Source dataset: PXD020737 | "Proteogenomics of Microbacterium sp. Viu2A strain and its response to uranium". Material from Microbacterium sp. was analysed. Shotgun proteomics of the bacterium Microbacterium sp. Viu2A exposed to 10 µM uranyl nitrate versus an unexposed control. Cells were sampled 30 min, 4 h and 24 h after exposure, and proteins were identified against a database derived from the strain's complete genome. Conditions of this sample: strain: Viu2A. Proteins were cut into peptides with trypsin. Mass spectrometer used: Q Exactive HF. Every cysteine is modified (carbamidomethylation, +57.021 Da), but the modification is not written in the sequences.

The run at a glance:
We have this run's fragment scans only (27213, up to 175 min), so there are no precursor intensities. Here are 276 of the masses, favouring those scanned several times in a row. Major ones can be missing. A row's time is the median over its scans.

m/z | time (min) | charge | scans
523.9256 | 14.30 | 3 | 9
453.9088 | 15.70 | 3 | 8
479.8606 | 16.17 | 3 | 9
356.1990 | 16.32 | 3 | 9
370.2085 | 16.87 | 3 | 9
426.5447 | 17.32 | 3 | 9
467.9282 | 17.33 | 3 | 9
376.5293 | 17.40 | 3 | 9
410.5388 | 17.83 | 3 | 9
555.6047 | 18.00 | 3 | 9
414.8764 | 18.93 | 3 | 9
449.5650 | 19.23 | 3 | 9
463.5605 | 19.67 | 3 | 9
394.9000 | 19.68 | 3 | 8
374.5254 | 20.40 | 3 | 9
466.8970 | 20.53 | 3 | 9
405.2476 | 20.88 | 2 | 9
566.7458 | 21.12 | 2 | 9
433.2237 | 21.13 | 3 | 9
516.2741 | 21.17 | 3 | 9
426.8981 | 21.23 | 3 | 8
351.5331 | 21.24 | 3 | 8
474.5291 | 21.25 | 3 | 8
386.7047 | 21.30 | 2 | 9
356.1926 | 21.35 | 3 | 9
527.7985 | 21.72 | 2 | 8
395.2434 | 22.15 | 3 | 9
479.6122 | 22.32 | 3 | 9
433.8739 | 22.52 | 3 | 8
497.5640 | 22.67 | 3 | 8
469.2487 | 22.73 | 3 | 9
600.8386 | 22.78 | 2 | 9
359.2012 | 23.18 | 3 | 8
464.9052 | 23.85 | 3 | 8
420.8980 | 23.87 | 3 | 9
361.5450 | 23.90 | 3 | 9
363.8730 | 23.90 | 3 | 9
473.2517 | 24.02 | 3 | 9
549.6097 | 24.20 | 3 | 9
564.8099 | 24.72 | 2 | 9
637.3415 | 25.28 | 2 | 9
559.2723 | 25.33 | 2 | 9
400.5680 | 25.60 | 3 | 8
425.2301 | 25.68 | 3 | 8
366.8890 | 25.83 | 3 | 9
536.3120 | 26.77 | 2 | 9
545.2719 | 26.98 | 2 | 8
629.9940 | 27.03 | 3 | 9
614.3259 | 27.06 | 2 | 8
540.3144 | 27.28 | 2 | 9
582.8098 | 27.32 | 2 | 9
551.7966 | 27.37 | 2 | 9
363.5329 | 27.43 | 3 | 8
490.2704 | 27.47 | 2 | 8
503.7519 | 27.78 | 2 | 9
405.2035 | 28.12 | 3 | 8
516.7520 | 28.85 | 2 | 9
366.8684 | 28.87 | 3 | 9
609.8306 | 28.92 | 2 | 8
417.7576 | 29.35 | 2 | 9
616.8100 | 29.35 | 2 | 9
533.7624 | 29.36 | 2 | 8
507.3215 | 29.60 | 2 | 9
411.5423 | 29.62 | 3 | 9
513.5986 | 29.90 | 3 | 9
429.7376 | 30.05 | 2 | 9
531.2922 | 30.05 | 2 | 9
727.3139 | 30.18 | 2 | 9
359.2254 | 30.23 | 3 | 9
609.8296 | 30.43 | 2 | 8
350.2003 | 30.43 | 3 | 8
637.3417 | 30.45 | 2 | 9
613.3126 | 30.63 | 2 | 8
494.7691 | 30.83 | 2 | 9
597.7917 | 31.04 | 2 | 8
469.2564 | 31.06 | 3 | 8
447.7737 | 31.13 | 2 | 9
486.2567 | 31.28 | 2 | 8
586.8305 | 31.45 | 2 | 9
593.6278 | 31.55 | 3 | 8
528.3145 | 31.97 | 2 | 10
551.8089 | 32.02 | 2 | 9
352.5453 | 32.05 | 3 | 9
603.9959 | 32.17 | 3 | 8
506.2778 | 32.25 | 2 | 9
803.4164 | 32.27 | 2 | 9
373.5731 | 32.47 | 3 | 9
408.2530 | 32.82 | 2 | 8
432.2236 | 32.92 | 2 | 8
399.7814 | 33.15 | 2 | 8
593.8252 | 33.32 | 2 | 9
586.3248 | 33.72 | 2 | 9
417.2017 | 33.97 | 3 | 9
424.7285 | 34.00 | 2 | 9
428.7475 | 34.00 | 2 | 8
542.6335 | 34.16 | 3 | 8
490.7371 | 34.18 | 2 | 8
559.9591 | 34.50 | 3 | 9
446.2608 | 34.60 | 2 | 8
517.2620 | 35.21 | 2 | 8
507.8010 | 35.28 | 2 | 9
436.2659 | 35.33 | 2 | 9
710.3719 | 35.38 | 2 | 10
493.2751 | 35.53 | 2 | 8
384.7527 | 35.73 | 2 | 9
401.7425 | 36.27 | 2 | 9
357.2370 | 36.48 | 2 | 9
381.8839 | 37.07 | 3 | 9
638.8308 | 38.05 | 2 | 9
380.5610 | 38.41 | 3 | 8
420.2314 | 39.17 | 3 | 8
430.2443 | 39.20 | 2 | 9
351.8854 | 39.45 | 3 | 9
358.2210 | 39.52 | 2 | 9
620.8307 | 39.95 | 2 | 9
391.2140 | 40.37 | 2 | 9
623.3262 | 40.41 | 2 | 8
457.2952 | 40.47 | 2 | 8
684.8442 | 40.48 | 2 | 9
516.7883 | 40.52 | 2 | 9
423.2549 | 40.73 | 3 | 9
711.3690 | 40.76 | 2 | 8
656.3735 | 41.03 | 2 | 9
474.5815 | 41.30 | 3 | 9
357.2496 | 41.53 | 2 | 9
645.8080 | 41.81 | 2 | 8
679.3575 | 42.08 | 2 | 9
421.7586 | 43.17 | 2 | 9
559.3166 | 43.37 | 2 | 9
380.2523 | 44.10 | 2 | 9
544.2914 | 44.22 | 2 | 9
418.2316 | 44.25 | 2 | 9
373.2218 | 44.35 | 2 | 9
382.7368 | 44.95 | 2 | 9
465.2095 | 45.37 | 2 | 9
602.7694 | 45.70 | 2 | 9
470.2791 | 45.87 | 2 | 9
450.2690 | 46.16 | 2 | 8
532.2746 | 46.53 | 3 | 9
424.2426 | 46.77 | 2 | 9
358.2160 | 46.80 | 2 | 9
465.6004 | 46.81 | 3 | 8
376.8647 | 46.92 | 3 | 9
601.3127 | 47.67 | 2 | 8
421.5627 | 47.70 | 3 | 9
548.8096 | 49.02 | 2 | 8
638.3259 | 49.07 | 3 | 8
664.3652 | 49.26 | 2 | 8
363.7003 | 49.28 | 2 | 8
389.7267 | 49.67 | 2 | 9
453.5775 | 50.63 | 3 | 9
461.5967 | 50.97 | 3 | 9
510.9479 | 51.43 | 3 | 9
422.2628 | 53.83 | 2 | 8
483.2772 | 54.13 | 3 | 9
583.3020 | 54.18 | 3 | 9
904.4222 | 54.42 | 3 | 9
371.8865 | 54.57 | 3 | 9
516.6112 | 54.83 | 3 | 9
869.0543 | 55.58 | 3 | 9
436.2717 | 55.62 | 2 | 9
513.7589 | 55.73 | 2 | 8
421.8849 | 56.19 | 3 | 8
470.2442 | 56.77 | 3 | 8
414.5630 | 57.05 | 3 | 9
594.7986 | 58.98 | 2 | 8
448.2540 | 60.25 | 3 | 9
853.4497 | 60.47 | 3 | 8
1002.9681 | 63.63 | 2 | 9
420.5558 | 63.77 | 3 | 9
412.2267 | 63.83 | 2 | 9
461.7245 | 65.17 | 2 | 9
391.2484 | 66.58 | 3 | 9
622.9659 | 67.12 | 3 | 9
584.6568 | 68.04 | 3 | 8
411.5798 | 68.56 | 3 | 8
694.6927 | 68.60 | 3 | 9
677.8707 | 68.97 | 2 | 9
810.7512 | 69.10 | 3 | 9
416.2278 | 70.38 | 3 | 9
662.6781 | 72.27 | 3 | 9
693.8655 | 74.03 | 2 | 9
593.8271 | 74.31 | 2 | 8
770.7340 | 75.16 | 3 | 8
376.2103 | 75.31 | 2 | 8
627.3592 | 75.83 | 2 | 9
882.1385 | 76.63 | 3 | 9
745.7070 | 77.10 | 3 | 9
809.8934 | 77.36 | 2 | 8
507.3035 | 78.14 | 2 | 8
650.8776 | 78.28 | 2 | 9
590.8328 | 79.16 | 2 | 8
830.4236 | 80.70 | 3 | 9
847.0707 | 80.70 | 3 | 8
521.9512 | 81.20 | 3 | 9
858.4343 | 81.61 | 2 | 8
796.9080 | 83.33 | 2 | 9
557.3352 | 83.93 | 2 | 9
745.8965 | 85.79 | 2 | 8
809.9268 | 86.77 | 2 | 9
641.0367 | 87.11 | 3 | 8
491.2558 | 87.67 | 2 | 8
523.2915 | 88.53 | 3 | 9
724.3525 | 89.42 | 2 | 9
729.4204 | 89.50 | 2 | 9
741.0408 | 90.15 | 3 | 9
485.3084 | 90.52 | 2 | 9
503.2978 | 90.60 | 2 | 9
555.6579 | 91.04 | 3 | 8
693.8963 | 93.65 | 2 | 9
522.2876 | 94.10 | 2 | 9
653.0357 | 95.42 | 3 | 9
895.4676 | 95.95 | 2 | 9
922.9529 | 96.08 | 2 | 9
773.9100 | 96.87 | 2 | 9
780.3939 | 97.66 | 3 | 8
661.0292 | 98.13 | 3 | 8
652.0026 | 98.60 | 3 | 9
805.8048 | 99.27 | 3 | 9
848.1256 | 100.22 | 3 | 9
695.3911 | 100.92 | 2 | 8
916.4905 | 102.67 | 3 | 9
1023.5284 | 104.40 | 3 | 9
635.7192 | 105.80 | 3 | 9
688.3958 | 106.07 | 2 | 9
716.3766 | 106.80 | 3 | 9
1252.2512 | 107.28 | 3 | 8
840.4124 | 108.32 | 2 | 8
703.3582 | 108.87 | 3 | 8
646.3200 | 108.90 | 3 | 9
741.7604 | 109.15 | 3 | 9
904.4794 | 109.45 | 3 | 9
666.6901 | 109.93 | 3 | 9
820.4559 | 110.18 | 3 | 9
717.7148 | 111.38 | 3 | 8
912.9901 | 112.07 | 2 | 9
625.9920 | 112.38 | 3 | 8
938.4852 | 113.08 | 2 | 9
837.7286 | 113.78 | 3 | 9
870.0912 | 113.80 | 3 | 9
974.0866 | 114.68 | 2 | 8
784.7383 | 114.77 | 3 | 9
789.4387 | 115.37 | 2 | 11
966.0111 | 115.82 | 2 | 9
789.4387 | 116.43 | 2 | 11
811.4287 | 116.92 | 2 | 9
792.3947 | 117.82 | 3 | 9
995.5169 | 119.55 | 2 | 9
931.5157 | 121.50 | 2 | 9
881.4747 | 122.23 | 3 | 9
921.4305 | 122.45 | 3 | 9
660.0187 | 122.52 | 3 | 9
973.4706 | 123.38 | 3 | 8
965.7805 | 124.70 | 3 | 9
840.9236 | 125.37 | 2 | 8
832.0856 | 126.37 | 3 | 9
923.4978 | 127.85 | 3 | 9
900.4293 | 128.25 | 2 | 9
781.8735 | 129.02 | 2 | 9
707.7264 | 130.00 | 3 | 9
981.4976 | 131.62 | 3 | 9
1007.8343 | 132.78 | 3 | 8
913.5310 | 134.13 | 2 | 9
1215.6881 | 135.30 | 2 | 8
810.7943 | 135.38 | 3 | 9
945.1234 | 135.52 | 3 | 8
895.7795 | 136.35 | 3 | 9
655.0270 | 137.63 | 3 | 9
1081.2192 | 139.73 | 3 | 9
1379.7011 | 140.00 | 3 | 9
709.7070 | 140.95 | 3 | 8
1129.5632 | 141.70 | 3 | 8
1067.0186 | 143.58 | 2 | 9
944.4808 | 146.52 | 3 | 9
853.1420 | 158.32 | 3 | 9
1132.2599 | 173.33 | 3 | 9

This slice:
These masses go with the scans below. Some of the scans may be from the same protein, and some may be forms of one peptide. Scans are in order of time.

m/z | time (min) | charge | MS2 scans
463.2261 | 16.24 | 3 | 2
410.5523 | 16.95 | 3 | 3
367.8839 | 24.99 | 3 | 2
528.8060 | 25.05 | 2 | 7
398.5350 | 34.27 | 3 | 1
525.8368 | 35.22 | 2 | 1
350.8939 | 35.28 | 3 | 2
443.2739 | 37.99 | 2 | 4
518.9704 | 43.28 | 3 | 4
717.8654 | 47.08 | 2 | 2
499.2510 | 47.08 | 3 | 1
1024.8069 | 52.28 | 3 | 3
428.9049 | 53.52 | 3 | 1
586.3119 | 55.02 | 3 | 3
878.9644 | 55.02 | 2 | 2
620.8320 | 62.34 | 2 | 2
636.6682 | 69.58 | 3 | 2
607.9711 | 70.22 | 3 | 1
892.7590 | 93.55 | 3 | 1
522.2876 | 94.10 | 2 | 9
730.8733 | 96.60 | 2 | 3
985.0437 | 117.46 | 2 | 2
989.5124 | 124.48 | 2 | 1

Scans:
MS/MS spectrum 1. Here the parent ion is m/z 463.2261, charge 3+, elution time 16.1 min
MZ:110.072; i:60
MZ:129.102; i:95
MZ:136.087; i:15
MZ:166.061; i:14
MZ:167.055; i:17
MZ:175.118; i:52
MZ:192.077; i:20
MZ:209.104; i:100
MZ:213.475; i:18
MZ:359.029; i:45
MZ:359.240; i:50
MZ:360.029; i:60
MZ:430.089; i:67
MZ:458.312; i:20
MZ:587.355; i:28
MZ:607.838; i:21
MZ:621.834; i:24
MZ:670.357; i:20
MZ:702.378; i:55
Best candidate: AHSM(ox)DKDEVIAR [very strong]
Protein: RNA helicase (F6W70_05590, A0AAD3X5I7, Microbacterium maritypicum)
Matched peaks:
  175.118 y1
  359.240 y3
  458.312 y4
  587.355 y5
  702.378 y6
  209.104 b2
  110.072 immonium H

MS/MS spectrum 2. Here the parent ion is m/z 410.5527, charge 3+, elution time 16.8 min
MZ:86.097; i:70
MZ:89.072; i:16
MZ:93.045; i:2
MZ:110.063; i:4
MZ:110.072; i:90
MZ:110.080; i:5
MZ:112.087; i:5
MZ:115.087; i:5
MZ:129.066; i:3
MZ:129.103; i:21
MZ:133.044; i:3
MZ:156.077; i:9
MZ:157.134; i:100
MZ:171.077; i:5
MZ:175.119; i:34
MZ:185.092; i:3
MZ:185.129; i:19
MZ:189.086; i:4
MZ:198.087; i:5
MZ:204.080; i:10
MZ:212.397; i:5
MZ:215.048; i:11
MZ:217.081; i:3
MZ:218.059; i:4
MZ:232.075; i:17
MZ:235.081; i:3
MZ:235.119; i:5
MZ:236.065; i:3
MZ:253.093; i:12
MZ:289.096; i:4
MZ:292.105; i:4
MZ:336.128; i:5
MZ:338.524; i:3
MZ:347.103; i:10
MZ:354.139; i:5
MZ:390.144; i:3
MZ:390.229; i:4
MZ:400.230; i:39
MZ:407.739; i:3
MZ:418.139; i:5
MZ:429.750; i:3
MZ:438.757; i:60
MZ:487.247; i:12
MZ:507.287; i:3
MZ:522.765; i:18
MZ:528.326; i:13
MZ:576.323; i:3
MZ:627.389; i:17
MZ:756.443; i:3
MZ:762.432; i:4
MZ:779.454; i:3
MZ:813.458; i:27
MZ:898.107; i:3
Best candidate: TDHPSVVYRR [strong]
Protein: Ribosome hibernation promoting factor (raiA, A0AAD3X458, Microbacterium maritypicum)
Matched peaks:
  175.119 y1
  779.454 y6
  390.229 y6^2
  438.757 y7^2
  507.287 y8^2
  338.524 y8^3
  217.081 b2
  354.139 b3
  576.323 y4-17
  762.432 y6-17
  429.750 y7-18^2
  336.128 b3-18
  189.086 a2
  110.072 immonium H
  112.087 immonium R-17

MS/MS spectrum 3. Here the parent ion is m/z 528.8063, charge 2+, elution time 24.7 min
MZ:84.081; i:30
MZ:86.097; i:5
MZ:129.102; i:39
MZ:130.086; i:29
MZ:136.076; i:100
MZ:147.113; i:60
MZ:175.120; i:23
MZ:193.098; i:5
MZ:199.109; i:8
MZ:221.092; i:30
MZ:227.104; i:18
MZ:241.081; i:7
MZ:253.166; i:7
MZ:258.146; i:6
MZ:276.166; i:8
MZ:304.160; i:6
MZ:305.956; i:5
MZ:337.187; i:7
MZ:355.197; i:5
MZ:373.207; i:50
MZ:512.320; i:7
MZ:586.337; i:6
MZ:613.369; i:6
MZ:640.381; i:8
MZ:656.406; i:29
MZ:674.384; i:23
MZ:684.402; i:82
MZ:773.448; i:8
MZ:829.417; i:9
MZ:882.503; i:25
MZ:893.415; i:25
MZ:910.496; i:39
Best candidate: LRLETAPEK [very strong]
Protein: Transcription termination factor Rho (rho, A0A4Y4B8I8, Microbacterium maritypicum)
Matched peaks:
  147.113 y1
  373.207 y3
  512.320 b4
  613.369 b5
  684.402 b6
  910.496 b8
  129.102 y1-18
  130.086 y1-17
  258.146 y2-18
  355.197 y3-18
  253.166 b2-17
  656.406 a6
  882.503 a8
  199.109 internal PE-28
  227.104 internal PE
  84.081 immonium K-17
  86.097 immonium L/I

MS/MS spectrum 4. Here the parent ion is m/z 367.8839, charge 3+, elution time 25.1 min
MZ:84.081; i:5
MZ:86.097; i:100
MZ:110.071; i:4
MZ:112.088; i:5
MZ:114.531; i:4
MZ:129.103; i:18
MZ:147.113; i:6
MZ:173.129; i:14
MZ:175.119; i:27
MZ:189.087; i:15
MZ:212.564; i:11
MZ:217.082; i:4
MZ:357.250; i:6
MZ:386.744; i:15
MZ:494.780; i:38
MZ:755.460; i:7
Best candidate: ISEGATLVRR [strong]
Protein: Endonuclease NucS (nucS, A0AAJ5VBD1, Microbacterium maritypicum)
Matched peaks:
  175.119 y1
  386.744 y7^2
  494.780 y9^2
  755.460 y7-17
  173.129 a2
  189.087 internal SE-28
  217.082 internal SE
  86.097 immonium L/I
  112.088 immonium R-17

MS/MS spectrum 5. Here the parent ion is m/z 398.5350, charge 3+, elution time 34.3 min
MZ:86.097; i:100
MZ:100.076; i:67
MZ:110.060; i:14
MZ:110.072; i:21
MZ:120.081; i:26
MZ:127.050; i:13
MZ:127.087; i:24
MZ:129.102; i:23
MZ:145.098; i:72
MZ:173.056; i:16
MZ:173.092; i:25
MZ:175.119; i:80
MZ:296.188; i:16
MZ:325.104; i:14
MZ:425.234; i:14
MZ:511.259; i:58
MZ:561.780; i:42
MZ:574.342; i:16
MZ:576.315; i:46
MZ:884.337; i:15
Best candidate: ATGDEEFLRR [very strong]
Protein: Kojibiose phosphorylase (MLI01_04840, A0A4Y4B456, Microbacterium maritypicum)
Matched peaks:
  175.119 y1
  296.188 y4^2
  425.234 y6^2
  511.259 y8^2
  561.780 y9^2
  173.092 b2
  574.342 y4-17
  145.098 a2
  173.056 internal GD
  86.097 immonium L/I
  120.081 immonium F

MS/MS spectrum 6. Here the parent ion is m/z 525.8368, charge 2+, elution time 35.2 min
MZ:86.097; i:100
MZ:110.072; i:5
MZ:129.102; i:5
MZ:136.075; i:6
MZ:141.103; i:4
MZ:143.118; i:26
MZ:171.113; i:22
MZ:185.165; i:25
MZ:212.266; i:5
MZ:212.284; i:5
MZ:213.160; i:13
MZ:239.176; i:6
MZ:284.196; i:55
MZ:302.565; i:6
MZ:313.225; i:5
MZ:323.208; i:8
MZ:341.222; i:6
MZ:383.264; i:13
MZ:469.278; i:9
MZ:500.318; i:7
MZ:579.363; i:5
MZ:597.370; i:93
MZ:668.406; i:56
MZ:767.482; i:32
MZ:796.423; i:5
Best candidate: GLIVAPPKAGK [very strong]
Protein: Transcription termination factor Rho (rho, A0A4Y4B8I8, Microbacterium maritypicum)
Matched peaks:
  500.318 y5
  597.370 y6
  668.406 y7
  767.482 y8
  171.113 b2
  284.196 b3
  383.264 b4
  129.102 y1-18
  143.118 a2
  185.165 internal IV-28
  213.160 internal IV
  323.208 internal PPK
  86.097 immonium L/I

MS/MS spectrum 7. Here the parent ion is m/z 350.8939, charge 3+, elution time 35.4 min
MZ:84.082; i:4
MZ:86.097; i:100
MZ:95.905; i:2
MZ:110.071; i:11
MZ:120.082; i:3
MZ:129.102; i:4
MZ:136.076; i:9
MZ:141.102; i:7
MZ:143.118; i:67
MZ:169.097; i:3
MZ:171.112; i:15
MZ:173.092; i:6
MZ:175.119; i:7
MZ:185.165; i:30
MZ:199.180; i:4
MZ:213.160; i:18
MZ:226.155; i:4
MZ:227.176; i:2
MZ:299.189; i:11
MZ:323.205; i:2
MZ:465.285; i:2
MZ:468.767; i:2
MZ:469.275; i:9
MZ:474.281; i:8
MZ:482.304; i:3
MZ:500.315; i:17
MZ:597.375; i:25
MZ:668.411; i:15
The same neutral mass as scan 6, in a different charge state and at about the same time. Shared peaks include scan 6's b2, y5, y6 and y7.
Best candidate: GLIVAPPKAGK [strong]
Protein: Transcription termination factor Rho (rho, A0A4Y4B8I8, Microbacterium maritypicum)
Matched peaks:
  500.315 y5
  597.375 y6
  299.189 y6^2
  668.411 y7
  171.112 b2
  129.102 y1-18
  143.118 a2
  141.102 internal AP-28
  169.097 internal AP
  185.165 internal IV-28
  199.180 internal LI-28
  213.160 internal IV
  226.155 internal PK
  227.176 internal LI
  323.205 internal PPK
  84.082 immonium K-17
  86.097 immonium L/I

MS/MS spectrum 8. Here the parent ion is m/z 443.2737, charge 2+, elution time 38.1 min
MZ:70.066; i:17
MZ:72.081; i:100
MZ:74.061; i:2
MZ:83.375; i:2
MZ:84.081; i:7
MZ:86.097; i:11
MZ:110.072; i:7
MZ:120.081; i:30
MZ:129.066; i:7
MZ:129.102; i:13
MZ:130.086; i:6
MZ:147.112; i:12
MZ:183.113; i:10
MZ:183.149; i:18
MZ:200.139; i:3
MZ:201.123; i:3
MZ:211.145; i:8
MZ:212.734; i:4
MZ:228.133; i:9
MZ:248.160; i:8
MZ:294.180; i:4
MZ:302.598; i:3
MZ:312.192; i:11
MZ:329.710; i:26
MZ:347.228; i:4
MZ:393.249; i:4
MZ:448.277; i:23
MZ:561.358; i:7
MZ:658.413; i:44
Best candidate: AGVPITVTK [very strong]
Protein: Kojibiose phosphorylase (MLI01_04840, A0A4Y4B456, Microbacterium maritypicum)
Matched peaks:
  147.112 y1
  248.160 y2
  347.228 y3
  448.277 y4
  561.358 y5
  658.413 y6
  329.710 y6^2
  129.066 b2
  228.133 b3
  129.102 y1-18
  130.086 y1-17
  200.139 a3
  183.113 internal TV-18
  183.149 internal PI-28
  201.123 internal TV
  211.145 internal PI
  294.180 internal PIT-18
  312.192 internal PIT
  70.066 immonium P
  72.081 immonium V
  74.061 immonium T
  84.081 immonium K-17
  86.097 immonium L/I

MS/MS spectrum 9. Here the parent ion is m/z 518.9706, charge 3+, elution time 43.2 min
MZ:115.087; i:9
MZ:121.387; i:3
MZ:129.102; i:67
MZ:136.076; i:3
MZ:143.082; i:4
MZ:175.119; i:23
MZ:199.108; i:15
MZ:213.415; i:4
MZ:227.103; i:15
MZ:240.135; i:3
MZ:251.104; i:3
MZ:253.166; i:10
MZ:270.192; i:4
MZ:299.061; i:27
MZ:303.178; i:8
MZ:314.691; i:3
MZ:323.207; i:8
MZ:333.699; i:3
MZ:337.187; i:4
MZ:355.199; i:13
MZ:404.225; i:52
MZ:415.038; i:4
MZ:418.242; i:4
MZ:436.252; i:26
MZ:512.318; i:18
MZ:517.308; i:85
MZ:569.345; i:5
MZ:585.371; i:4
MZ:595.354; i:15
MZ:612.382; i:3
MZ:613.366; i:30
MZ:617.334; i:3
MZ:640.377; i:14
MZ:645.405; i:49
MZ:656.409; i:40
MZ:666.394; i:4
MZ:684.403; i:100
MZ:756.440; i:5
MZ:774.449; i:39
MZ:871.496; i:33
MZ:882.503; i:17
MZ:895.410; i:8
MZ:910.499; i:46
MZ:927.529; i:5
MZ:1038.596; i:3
Compared with scan 3, this peptide measures about 498.29 Da heavier. Shared peaks include that scan's b4, b5, b6 and b8. Shifted by that mass: that scan's y1 to 645.405 (y5 here), y3 to 871.496 (y7 here).
Best candidate: LRLETAPEKLTQR [very strong]
Protein: Transcription termination factor Rho (rho, A0A4Y4B8I8, Microbacterium maritypicum)
Matched peaks:
  175.119 y1
  303.178 y2
  404.225 y3
  517.308 y4
  645.405 y5
  323.207 y5^2
  774.449 y6
  871.496 y7
  436.252 y7^2
  270.192 b2
  512.318 b4
  613.366 b5
  684.403 b6
  910.499 b8
  1038.596 b9
  314.691 y5-17^2
  756.440 y6-18
  253.166 b2-17
  595.354 b5-18
  666.394 b6-18
  333.699 b6-18^2
  585.371 a5
  656.409 a6
  882.503 a8
  199.108 internal PE-28
  227.103 internal PE
  337.187 internal PEK-18
  355.199 internal PEK

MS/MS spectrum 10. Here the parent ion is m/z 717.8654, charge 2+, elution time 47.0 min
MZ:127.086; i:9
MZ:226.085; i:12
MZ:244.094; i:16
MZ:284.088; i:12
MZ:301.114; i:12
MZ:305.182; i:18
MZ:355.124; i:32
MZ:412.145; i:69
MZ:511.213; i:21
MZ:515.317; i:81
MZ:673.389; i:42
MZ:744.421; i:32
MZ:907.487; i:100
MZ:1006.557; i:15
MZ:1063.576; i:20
Best candidate: QDGAGVYAGTPIGTK [very strong]
Protein: Kojibiose phosphorylase (MLI01_04840, A0A4Y4B456, Microbacterium maritypicum)
Matched peaks:
  305.182 y3
  515.317 y5
  673.389 y7
  744.421 y8
  907.487 y9
  1006.557 y10
  1063.576 y11
  244.094 b2
  301.114 b3
  226.085 b2-18
  284.088 b3-17
  355.124 b4-17
  412.145 b5-17
  511.213 b6-17

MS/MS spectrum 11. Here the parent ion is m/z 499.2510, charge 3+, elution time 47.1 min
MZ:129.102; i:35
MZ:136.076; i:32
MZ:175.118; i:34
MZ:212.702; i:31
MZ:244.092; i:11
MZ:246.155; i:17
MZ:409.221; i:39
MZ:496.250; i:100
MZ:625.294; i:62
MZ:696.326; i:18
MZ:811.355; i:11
Best candidate: LKNELSDAESYAR [very strong]
Protein: DNA 3'-5' helicase (PWF71_04700, A0AAJ5VD16, Microbacterium maritypicum)
Matched peaks:
  175.118 y1
  246.155 y2
  409.221 y3
  496.250 y4
  625.294 y5
  696.326 y6
  811.355 y7
  244.092 internal NE
  136.076 immonium Y

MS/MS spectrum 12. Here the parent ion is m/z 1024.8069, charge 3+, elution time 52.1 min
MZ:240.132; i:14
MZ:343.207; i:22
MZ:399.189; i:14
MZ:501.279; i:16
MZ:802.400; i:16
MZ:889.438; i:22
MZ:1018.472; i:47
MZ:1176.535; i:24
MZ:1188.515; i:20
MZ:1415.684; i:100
Best candidate: NLSETQNDQSAPTAEAPAASAESATESAPAR [strong]
Protein: Transcription termination factor Rho (rho, A0A4Y4B8I8, Microbacterium maritypicum)
Matched peaks:
  343.207 y3
  501.279 y5
  802.400 y8
  889.438 y9
  1018.472 y10
  1176.535 y12
  1415.684 y15
  1188.515 b11
  240.132 internal APA
  399.189 internal PTAE

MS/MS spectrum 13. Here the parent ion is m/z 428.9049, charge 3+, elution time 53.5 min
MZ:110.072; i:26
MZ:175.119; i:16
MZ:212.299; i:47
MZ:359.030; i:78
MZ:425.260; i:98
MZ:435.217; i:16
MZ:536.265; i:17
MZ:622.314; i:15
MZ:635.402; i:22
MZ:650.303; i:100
Best candidate: RFMTNPIHIR [very strong]
Protein: RNA helicase (F6W70_05590, A0AAD3X5I7, Microbacterium maritypicum)
Matched peaks:
  175.119 y1
  425.260 y3
  635.402 y5
  435.217 b3
  536.265 b4
  650.303 b5
  622.314 a5
  110.072 immonium H

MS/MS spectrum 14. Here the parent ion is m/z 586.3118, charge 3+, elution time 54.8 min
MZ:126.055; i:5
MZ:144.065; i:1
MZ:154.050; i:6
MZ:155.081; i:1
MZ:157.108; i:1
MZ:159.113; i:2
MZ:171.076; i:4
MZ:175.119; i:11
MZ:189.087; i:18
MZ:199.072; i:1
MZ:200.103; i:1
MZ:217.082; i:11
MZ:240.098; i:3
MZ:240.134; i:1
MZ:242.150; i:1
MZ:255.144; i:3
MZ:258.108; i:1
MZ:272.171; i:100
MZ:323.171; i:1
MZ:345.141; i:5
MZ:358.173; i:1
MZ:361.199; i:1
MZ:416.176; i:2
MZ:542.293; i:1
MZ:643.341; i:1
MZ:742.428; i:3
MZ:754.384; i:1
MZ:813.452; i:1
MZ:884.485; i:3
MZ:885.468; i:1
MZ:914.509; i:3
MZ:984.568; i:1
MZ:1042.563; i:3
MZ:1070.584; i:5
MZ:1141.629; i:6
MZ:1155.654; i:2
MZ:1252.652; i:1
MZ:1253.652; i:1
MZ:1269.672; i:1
Best candidate: SEQASVLQTALNKDPR [very strong]
Protein: 50S ribosomal protein L23 (rplW, A0ACD4B480, Microbacterium maritypicum)
Matched peaks:
  175.119 y1
  272.171 y2
  742.428 y6
  813.452 y7
  914.509 y8
  1042.563 y9
  1155.654 y10
  217.082 b2
  345.141 b3
  416.176 b4
  157.108 y1-18
  255.144 y2-17
  199.072 b2-18
  189.087 a2
  200.103 internal QA
  240.098 internal EQ-18
  242.150 internal LQ
  258.108 internal EQ
  358.173 internal NKD

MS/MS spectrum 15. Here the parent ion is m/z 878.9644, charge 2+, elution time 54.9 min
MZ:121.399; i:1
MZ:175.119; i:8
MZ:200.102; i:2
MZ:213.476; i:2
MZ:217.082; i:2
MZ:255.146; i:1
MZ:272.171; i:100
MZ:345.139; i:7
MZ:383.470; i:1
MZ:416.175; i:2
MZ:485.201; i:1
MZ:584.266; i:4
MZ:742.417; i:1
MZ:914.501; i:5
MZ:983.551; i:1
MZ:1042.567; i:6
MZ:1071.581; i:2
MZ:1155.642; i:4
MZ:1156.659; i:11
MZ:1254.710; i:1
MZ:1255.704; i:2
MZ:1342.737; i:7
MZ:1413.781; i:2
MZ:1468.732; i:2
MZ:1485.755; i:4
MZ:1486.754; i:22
The same neutral mass as scan 14, in a different charge state and at about the same time. The peaks in common include scan 14's b3, b4, y1, y2, y6, y8, y9 and y10.
Best candidate: SEQASVLQTALNKDPR [very strong]
Protein: 50S ribosomal protein L23 (rplW, A0ACD4B480, Microbacterium maritypicum)
Matched peaks:
  175.119 y1
  272.171 y2
  742.417 y6
  914.501 y8
  1042.567 y9
  1155.642 y10
  1254.710 y11
  217.082 b2
  345.139 b3
  416.175 b4
  1485.755 b14
  255.146 y2-17
  485.201 b5-18
  584.266 b6-18
  1468.732 b14-17
  200.102 internal QA

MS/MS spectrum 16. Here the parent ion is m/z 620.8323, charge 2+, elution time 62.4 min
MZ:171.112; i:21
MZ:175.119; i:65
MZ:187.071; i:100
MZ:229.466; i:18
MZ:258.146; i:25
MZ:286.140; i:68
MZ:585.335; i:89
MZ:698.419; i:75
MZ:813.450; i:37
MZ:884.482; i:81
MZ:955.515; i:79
Best candidate: GEVAADLPAIER [very strong]
Protein: 1-deoxy-D-xylulose-5-phosphate synthase (dxs2, A0A4Y4B5Q2, Microbacterium maritypicum)
Matched peaks:
  175.119 y1
  585.335 y5
  698.419 y6
  813.450 y7
  884.482 y8
  955.515 y9
  187.071 b2
  286.140 b3
  258.146 a3
  171.112 internal VA

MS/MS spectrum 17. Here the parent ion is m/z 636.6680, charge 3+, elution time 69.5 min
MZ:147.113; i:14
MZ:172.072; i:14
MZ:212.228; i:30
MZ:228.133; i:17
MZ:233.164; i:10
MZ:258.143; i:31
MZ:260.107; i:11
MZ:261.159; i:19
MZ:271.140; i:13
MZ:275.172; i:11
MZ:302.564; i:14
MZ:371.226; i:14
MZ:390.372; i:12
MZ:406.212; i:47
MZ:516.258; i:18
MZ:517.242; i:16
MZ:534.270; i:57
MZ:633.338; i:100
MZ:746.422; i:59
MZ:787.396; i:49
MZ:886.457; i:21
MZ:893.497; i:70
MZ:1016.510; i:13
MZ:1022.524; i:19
Best candidate: LKETNSNVEFLVQMQK [very strong]
Protein: Transcription termination factor Rho (rho, A0A4Y4B8I8, Microbacterium maritypicum)
Matched peaks:
  147.113 y1
  275.172 y2
  406.212 y3
  534.270 y4
  633.338 y5
  746.422 y6
  893.497 y7
  1022.524 y8
  371.226 b3
  787.396 b7
  886.457 b8
  258.143 y2-17
  516.258 y4-18
  517.242 y4-17
  228.133 internal VQ
  233.164 internal FL-28
  260.107 internal QM
  261.159 internal FL

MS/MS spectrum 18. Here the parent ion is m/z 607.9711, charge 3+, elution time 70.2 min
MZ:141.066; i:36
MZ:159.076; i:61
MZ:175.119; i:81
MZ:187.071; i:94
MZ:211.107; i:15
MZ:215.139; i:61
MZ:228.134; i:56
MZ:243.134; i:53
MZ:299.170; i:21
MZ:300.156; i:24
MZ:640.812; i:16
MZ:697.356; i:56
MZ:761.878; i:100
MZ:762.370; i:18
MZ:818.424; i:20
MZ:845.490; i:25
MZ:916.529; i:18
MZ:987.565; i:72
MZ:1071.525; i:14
Best candidate: GELEITDVNREYLDR [strong]
Protein: Glucose-1-phosphate thymidylyltransferase RfbA (rfbA, A0ACD4B2Y3, Microbacterium maritypicum)
Matched peaks:
  175.119 y1
  640.812 y10^2
  697.356 y11^2
  761.878 y12^2
  818.424 y13^2
  187.071 b2
  300.156 b3
  159.076 a2
  215.139 internal IT
  243.134 internal EL

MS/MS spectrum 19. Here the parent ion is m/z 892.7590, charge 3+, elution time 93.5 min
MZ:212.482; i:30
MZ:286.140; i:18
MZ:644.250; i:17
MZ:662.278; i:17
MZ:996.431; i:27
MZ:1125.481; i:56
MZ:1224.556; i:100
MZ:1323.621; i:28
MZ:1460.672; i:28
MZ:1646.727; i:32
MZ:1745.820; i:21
Best candidate: VADSGMTVAVVADHVVETENEYNAR [strong]
Protein: Kojibiose phosphorylase (MLI01_04840, A0A4Y4B456, Microbacterium maritypicum)
Matched peaks:
  996.431 y8
  1125.481 y9
  1224.556 y10
  1323.621 y11
  1460.672 y12
  1646.727 y14
  1745.820 y15
  286.140 b3
  662.278 b7

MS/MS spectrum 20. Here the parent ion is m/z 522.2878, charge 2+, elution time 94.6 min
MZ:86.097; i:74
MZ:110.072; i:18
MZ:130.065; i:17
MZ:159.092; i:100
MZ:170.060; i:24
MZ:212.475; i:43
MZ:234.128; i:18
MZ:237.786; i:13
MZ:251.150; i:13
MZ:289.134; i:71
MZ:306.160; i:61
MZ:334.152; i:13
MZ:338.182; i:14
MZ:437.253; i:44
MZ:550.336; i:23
Best candidate: LHVSLAM(ox)TR [strong]
Protein: a variant or close relative of DNA 3'-5' helicase (PWF71_04700, A0AAJ5VD16, Microbacterium maritypicum)
Matched peaks:
  251.150 b2
  437.253 b4
  550.336 b5
  86.097 immonium L/I
  110.072 immonium H

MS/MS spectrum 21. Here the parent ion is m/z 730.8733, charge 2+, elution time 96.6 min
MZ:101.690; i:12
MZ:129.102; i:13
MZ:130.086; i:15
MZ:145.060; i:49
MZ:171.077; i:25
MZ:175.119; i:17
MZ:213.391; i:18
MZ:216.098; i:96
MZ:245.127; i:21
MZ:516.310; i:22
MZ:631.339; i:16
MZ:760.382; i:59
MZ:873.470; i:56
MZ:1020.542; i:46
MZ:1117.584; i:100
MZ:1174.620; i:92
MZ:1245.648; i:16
Best candidate: SGAAGPFLEDVLER [very strong]
Protein: M18 family aminopeptidase (PWF71_14280, A0AAJ5VA27, Microbacterium maritypicum)
Matched peaks:
  175.119 y1
  516.310 y4
  631.339 y5
  760.382 y6
  873.470 y7
  1020.542 y8
  1117.584 y9
  1174.620 y10
  1245.648 y11
  145.060 b2
  216.098 b3
  245.127 internal PF

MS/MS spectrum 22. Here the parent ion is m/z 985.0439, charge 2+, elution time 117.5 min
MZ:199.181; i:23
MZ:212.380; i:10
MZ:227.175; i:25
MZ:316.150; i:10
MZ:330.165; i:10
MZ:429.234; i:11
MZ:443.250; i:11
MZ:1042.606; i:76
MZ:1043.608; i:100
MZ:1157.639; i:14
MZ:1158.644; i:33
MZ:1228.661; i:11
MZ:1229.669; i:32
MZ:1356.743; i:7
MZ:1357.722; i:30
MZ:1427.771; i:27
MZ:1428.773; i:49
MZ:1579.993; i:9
Best candidate: ILTDVAQADPSWSIALLR [strong]
Protein: UDP-glucose 4-epimerase GalE (galE, A0ACD4B2G5, Microbacterium maritypicum)
Matched peaks:
  1042.606 y9
  1157.639 y10
  1228.661 y11
  1356.743 y12
  1427.771 y13
  227.175 b2
  443.250 b4
  199.181 a2
  316.150 internal TDV
  330.165 internal LTD
  429.234 internal LTDV

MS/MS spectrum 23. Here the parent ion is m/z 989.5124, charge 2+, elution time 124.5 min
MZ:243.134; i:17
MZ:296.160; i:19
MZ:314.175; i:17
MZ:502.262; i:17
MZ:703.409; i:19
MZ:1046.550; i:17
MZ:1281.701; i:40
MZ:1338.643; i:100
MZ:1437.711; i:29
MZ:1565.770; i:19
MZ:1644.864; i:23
Best candidate: ELAVQVYEDIDLLTSNR [strong]
Protein: RNA helicase (F6W70_05590, A0AAD3X5I7, Microbacterium maritypicum)
Matched peaks:
  703.409 y6
  1046.550 y9
  1338.643 y11
  1437.711 y12
  1565.770 y13
  243.134 b2
  314.175 b3
  296.160 b3-18

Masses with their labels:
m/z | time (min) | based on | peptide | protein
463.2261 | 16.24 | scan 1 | AHSM(ox)DKDEVIAR | RNA helicase (A0AAD3X5I7)
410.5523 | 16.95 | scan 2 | TDHPSVVYRR | raiA
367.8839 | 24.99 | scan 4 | ISEGATLVRR | nucS
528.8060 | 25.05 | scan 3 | LRLETAPEK | rho
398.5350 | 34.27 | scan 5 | ATGDEEFLRR | Kojibiose phosphorylase (A0A4Y4B456)
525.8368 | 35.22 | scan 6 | GLIVAPPKAGK | rho
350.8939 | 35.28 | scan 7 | GLIVAPPKAGK | rho
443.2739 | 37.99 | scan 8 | AGVPITVTK | Kojibiose phosphorylase (A0A4Y4B456)
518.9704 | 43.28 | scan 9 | LRLETAPEKLTQR | rho
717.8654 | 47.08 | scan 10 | QDGAGVYAGTPIGTK | Kojibiose phosphorylase (A0A4Y4B456)
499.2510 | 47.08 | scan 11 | LKNELSDAESYAR | DNA 3'-5' helicase (A0AAJ5VD16)
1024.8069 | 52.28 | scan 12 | NLSETQNDQSAPTAEAPAASAESATESAPAR | rho
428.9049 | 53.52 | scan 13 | RFMTNPIHIR | RNA helicase (A0AAD3X5I7)
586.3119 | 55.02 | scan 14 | SEQASVLQTALNKDPR | rplW
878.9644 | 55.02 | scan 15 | SEQASVLQTALNKDPR | rplW
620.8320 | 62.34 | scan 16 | GEVAADLPAIER | dxs2
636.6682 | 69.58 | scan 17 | LKETNSNVEFLVQMQK | rho
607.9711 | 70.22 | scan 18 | GELEITDVNREYLDR | rfbA
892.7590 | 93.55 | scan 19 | VADSGMTVAVVADHVVETENEYNAR | Kojibiose phosphorylase (A0A4Y4B456)
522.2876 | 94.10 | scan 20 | LHVSLAM(ox)TR | a variant or close relative of DNA 3'-5' helicase (A0AAJ5VD16)
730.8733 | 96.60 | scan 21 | SGAAGPFLEDVLER | M18 family aminopeptidase (A0AAJ5VA27)
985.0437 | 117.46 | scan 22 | ILTDVAQADPSWSIALLR | galE
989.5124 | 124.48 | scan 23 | ELAVQVYEDIDLLTSNR | RNA helicase (A0AAD3X5I7)

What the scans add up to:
- Scans 1, 13 and 23: 3 peptides of RNA helicase (F6W70_05590, A0AAD3X5I7, Microbacterium maritypicum). These scans cover residues 82-98, 196-205 and 225-236 of its 506 residues.
- Scans 3, 6, 7, 9, 12 and 17: 5 peptides of Transcription termination factor Rho (rho, A0A4Y4B8I8, Microbacterium maritypicum). These scans cover residues 3-33, 349-361, 375-385 and 604-619 of its 636 residues.
- Scans 5, 8, 10 and 19: 4 peptides of Kojibiose phosphorylase (MLI01_04840, A0A4Y4B456, Microbacterium maritypicum). These scans cover residues 174-188, 223-247, 265-273 and 454-463 of its 834 residues.
- Scans 11 and 20: 2 peptides of DNA 3'-5' helicase (PWF71_04700, A0AAJ5VD16, Microbacterium maritypicum) or of its close relatives.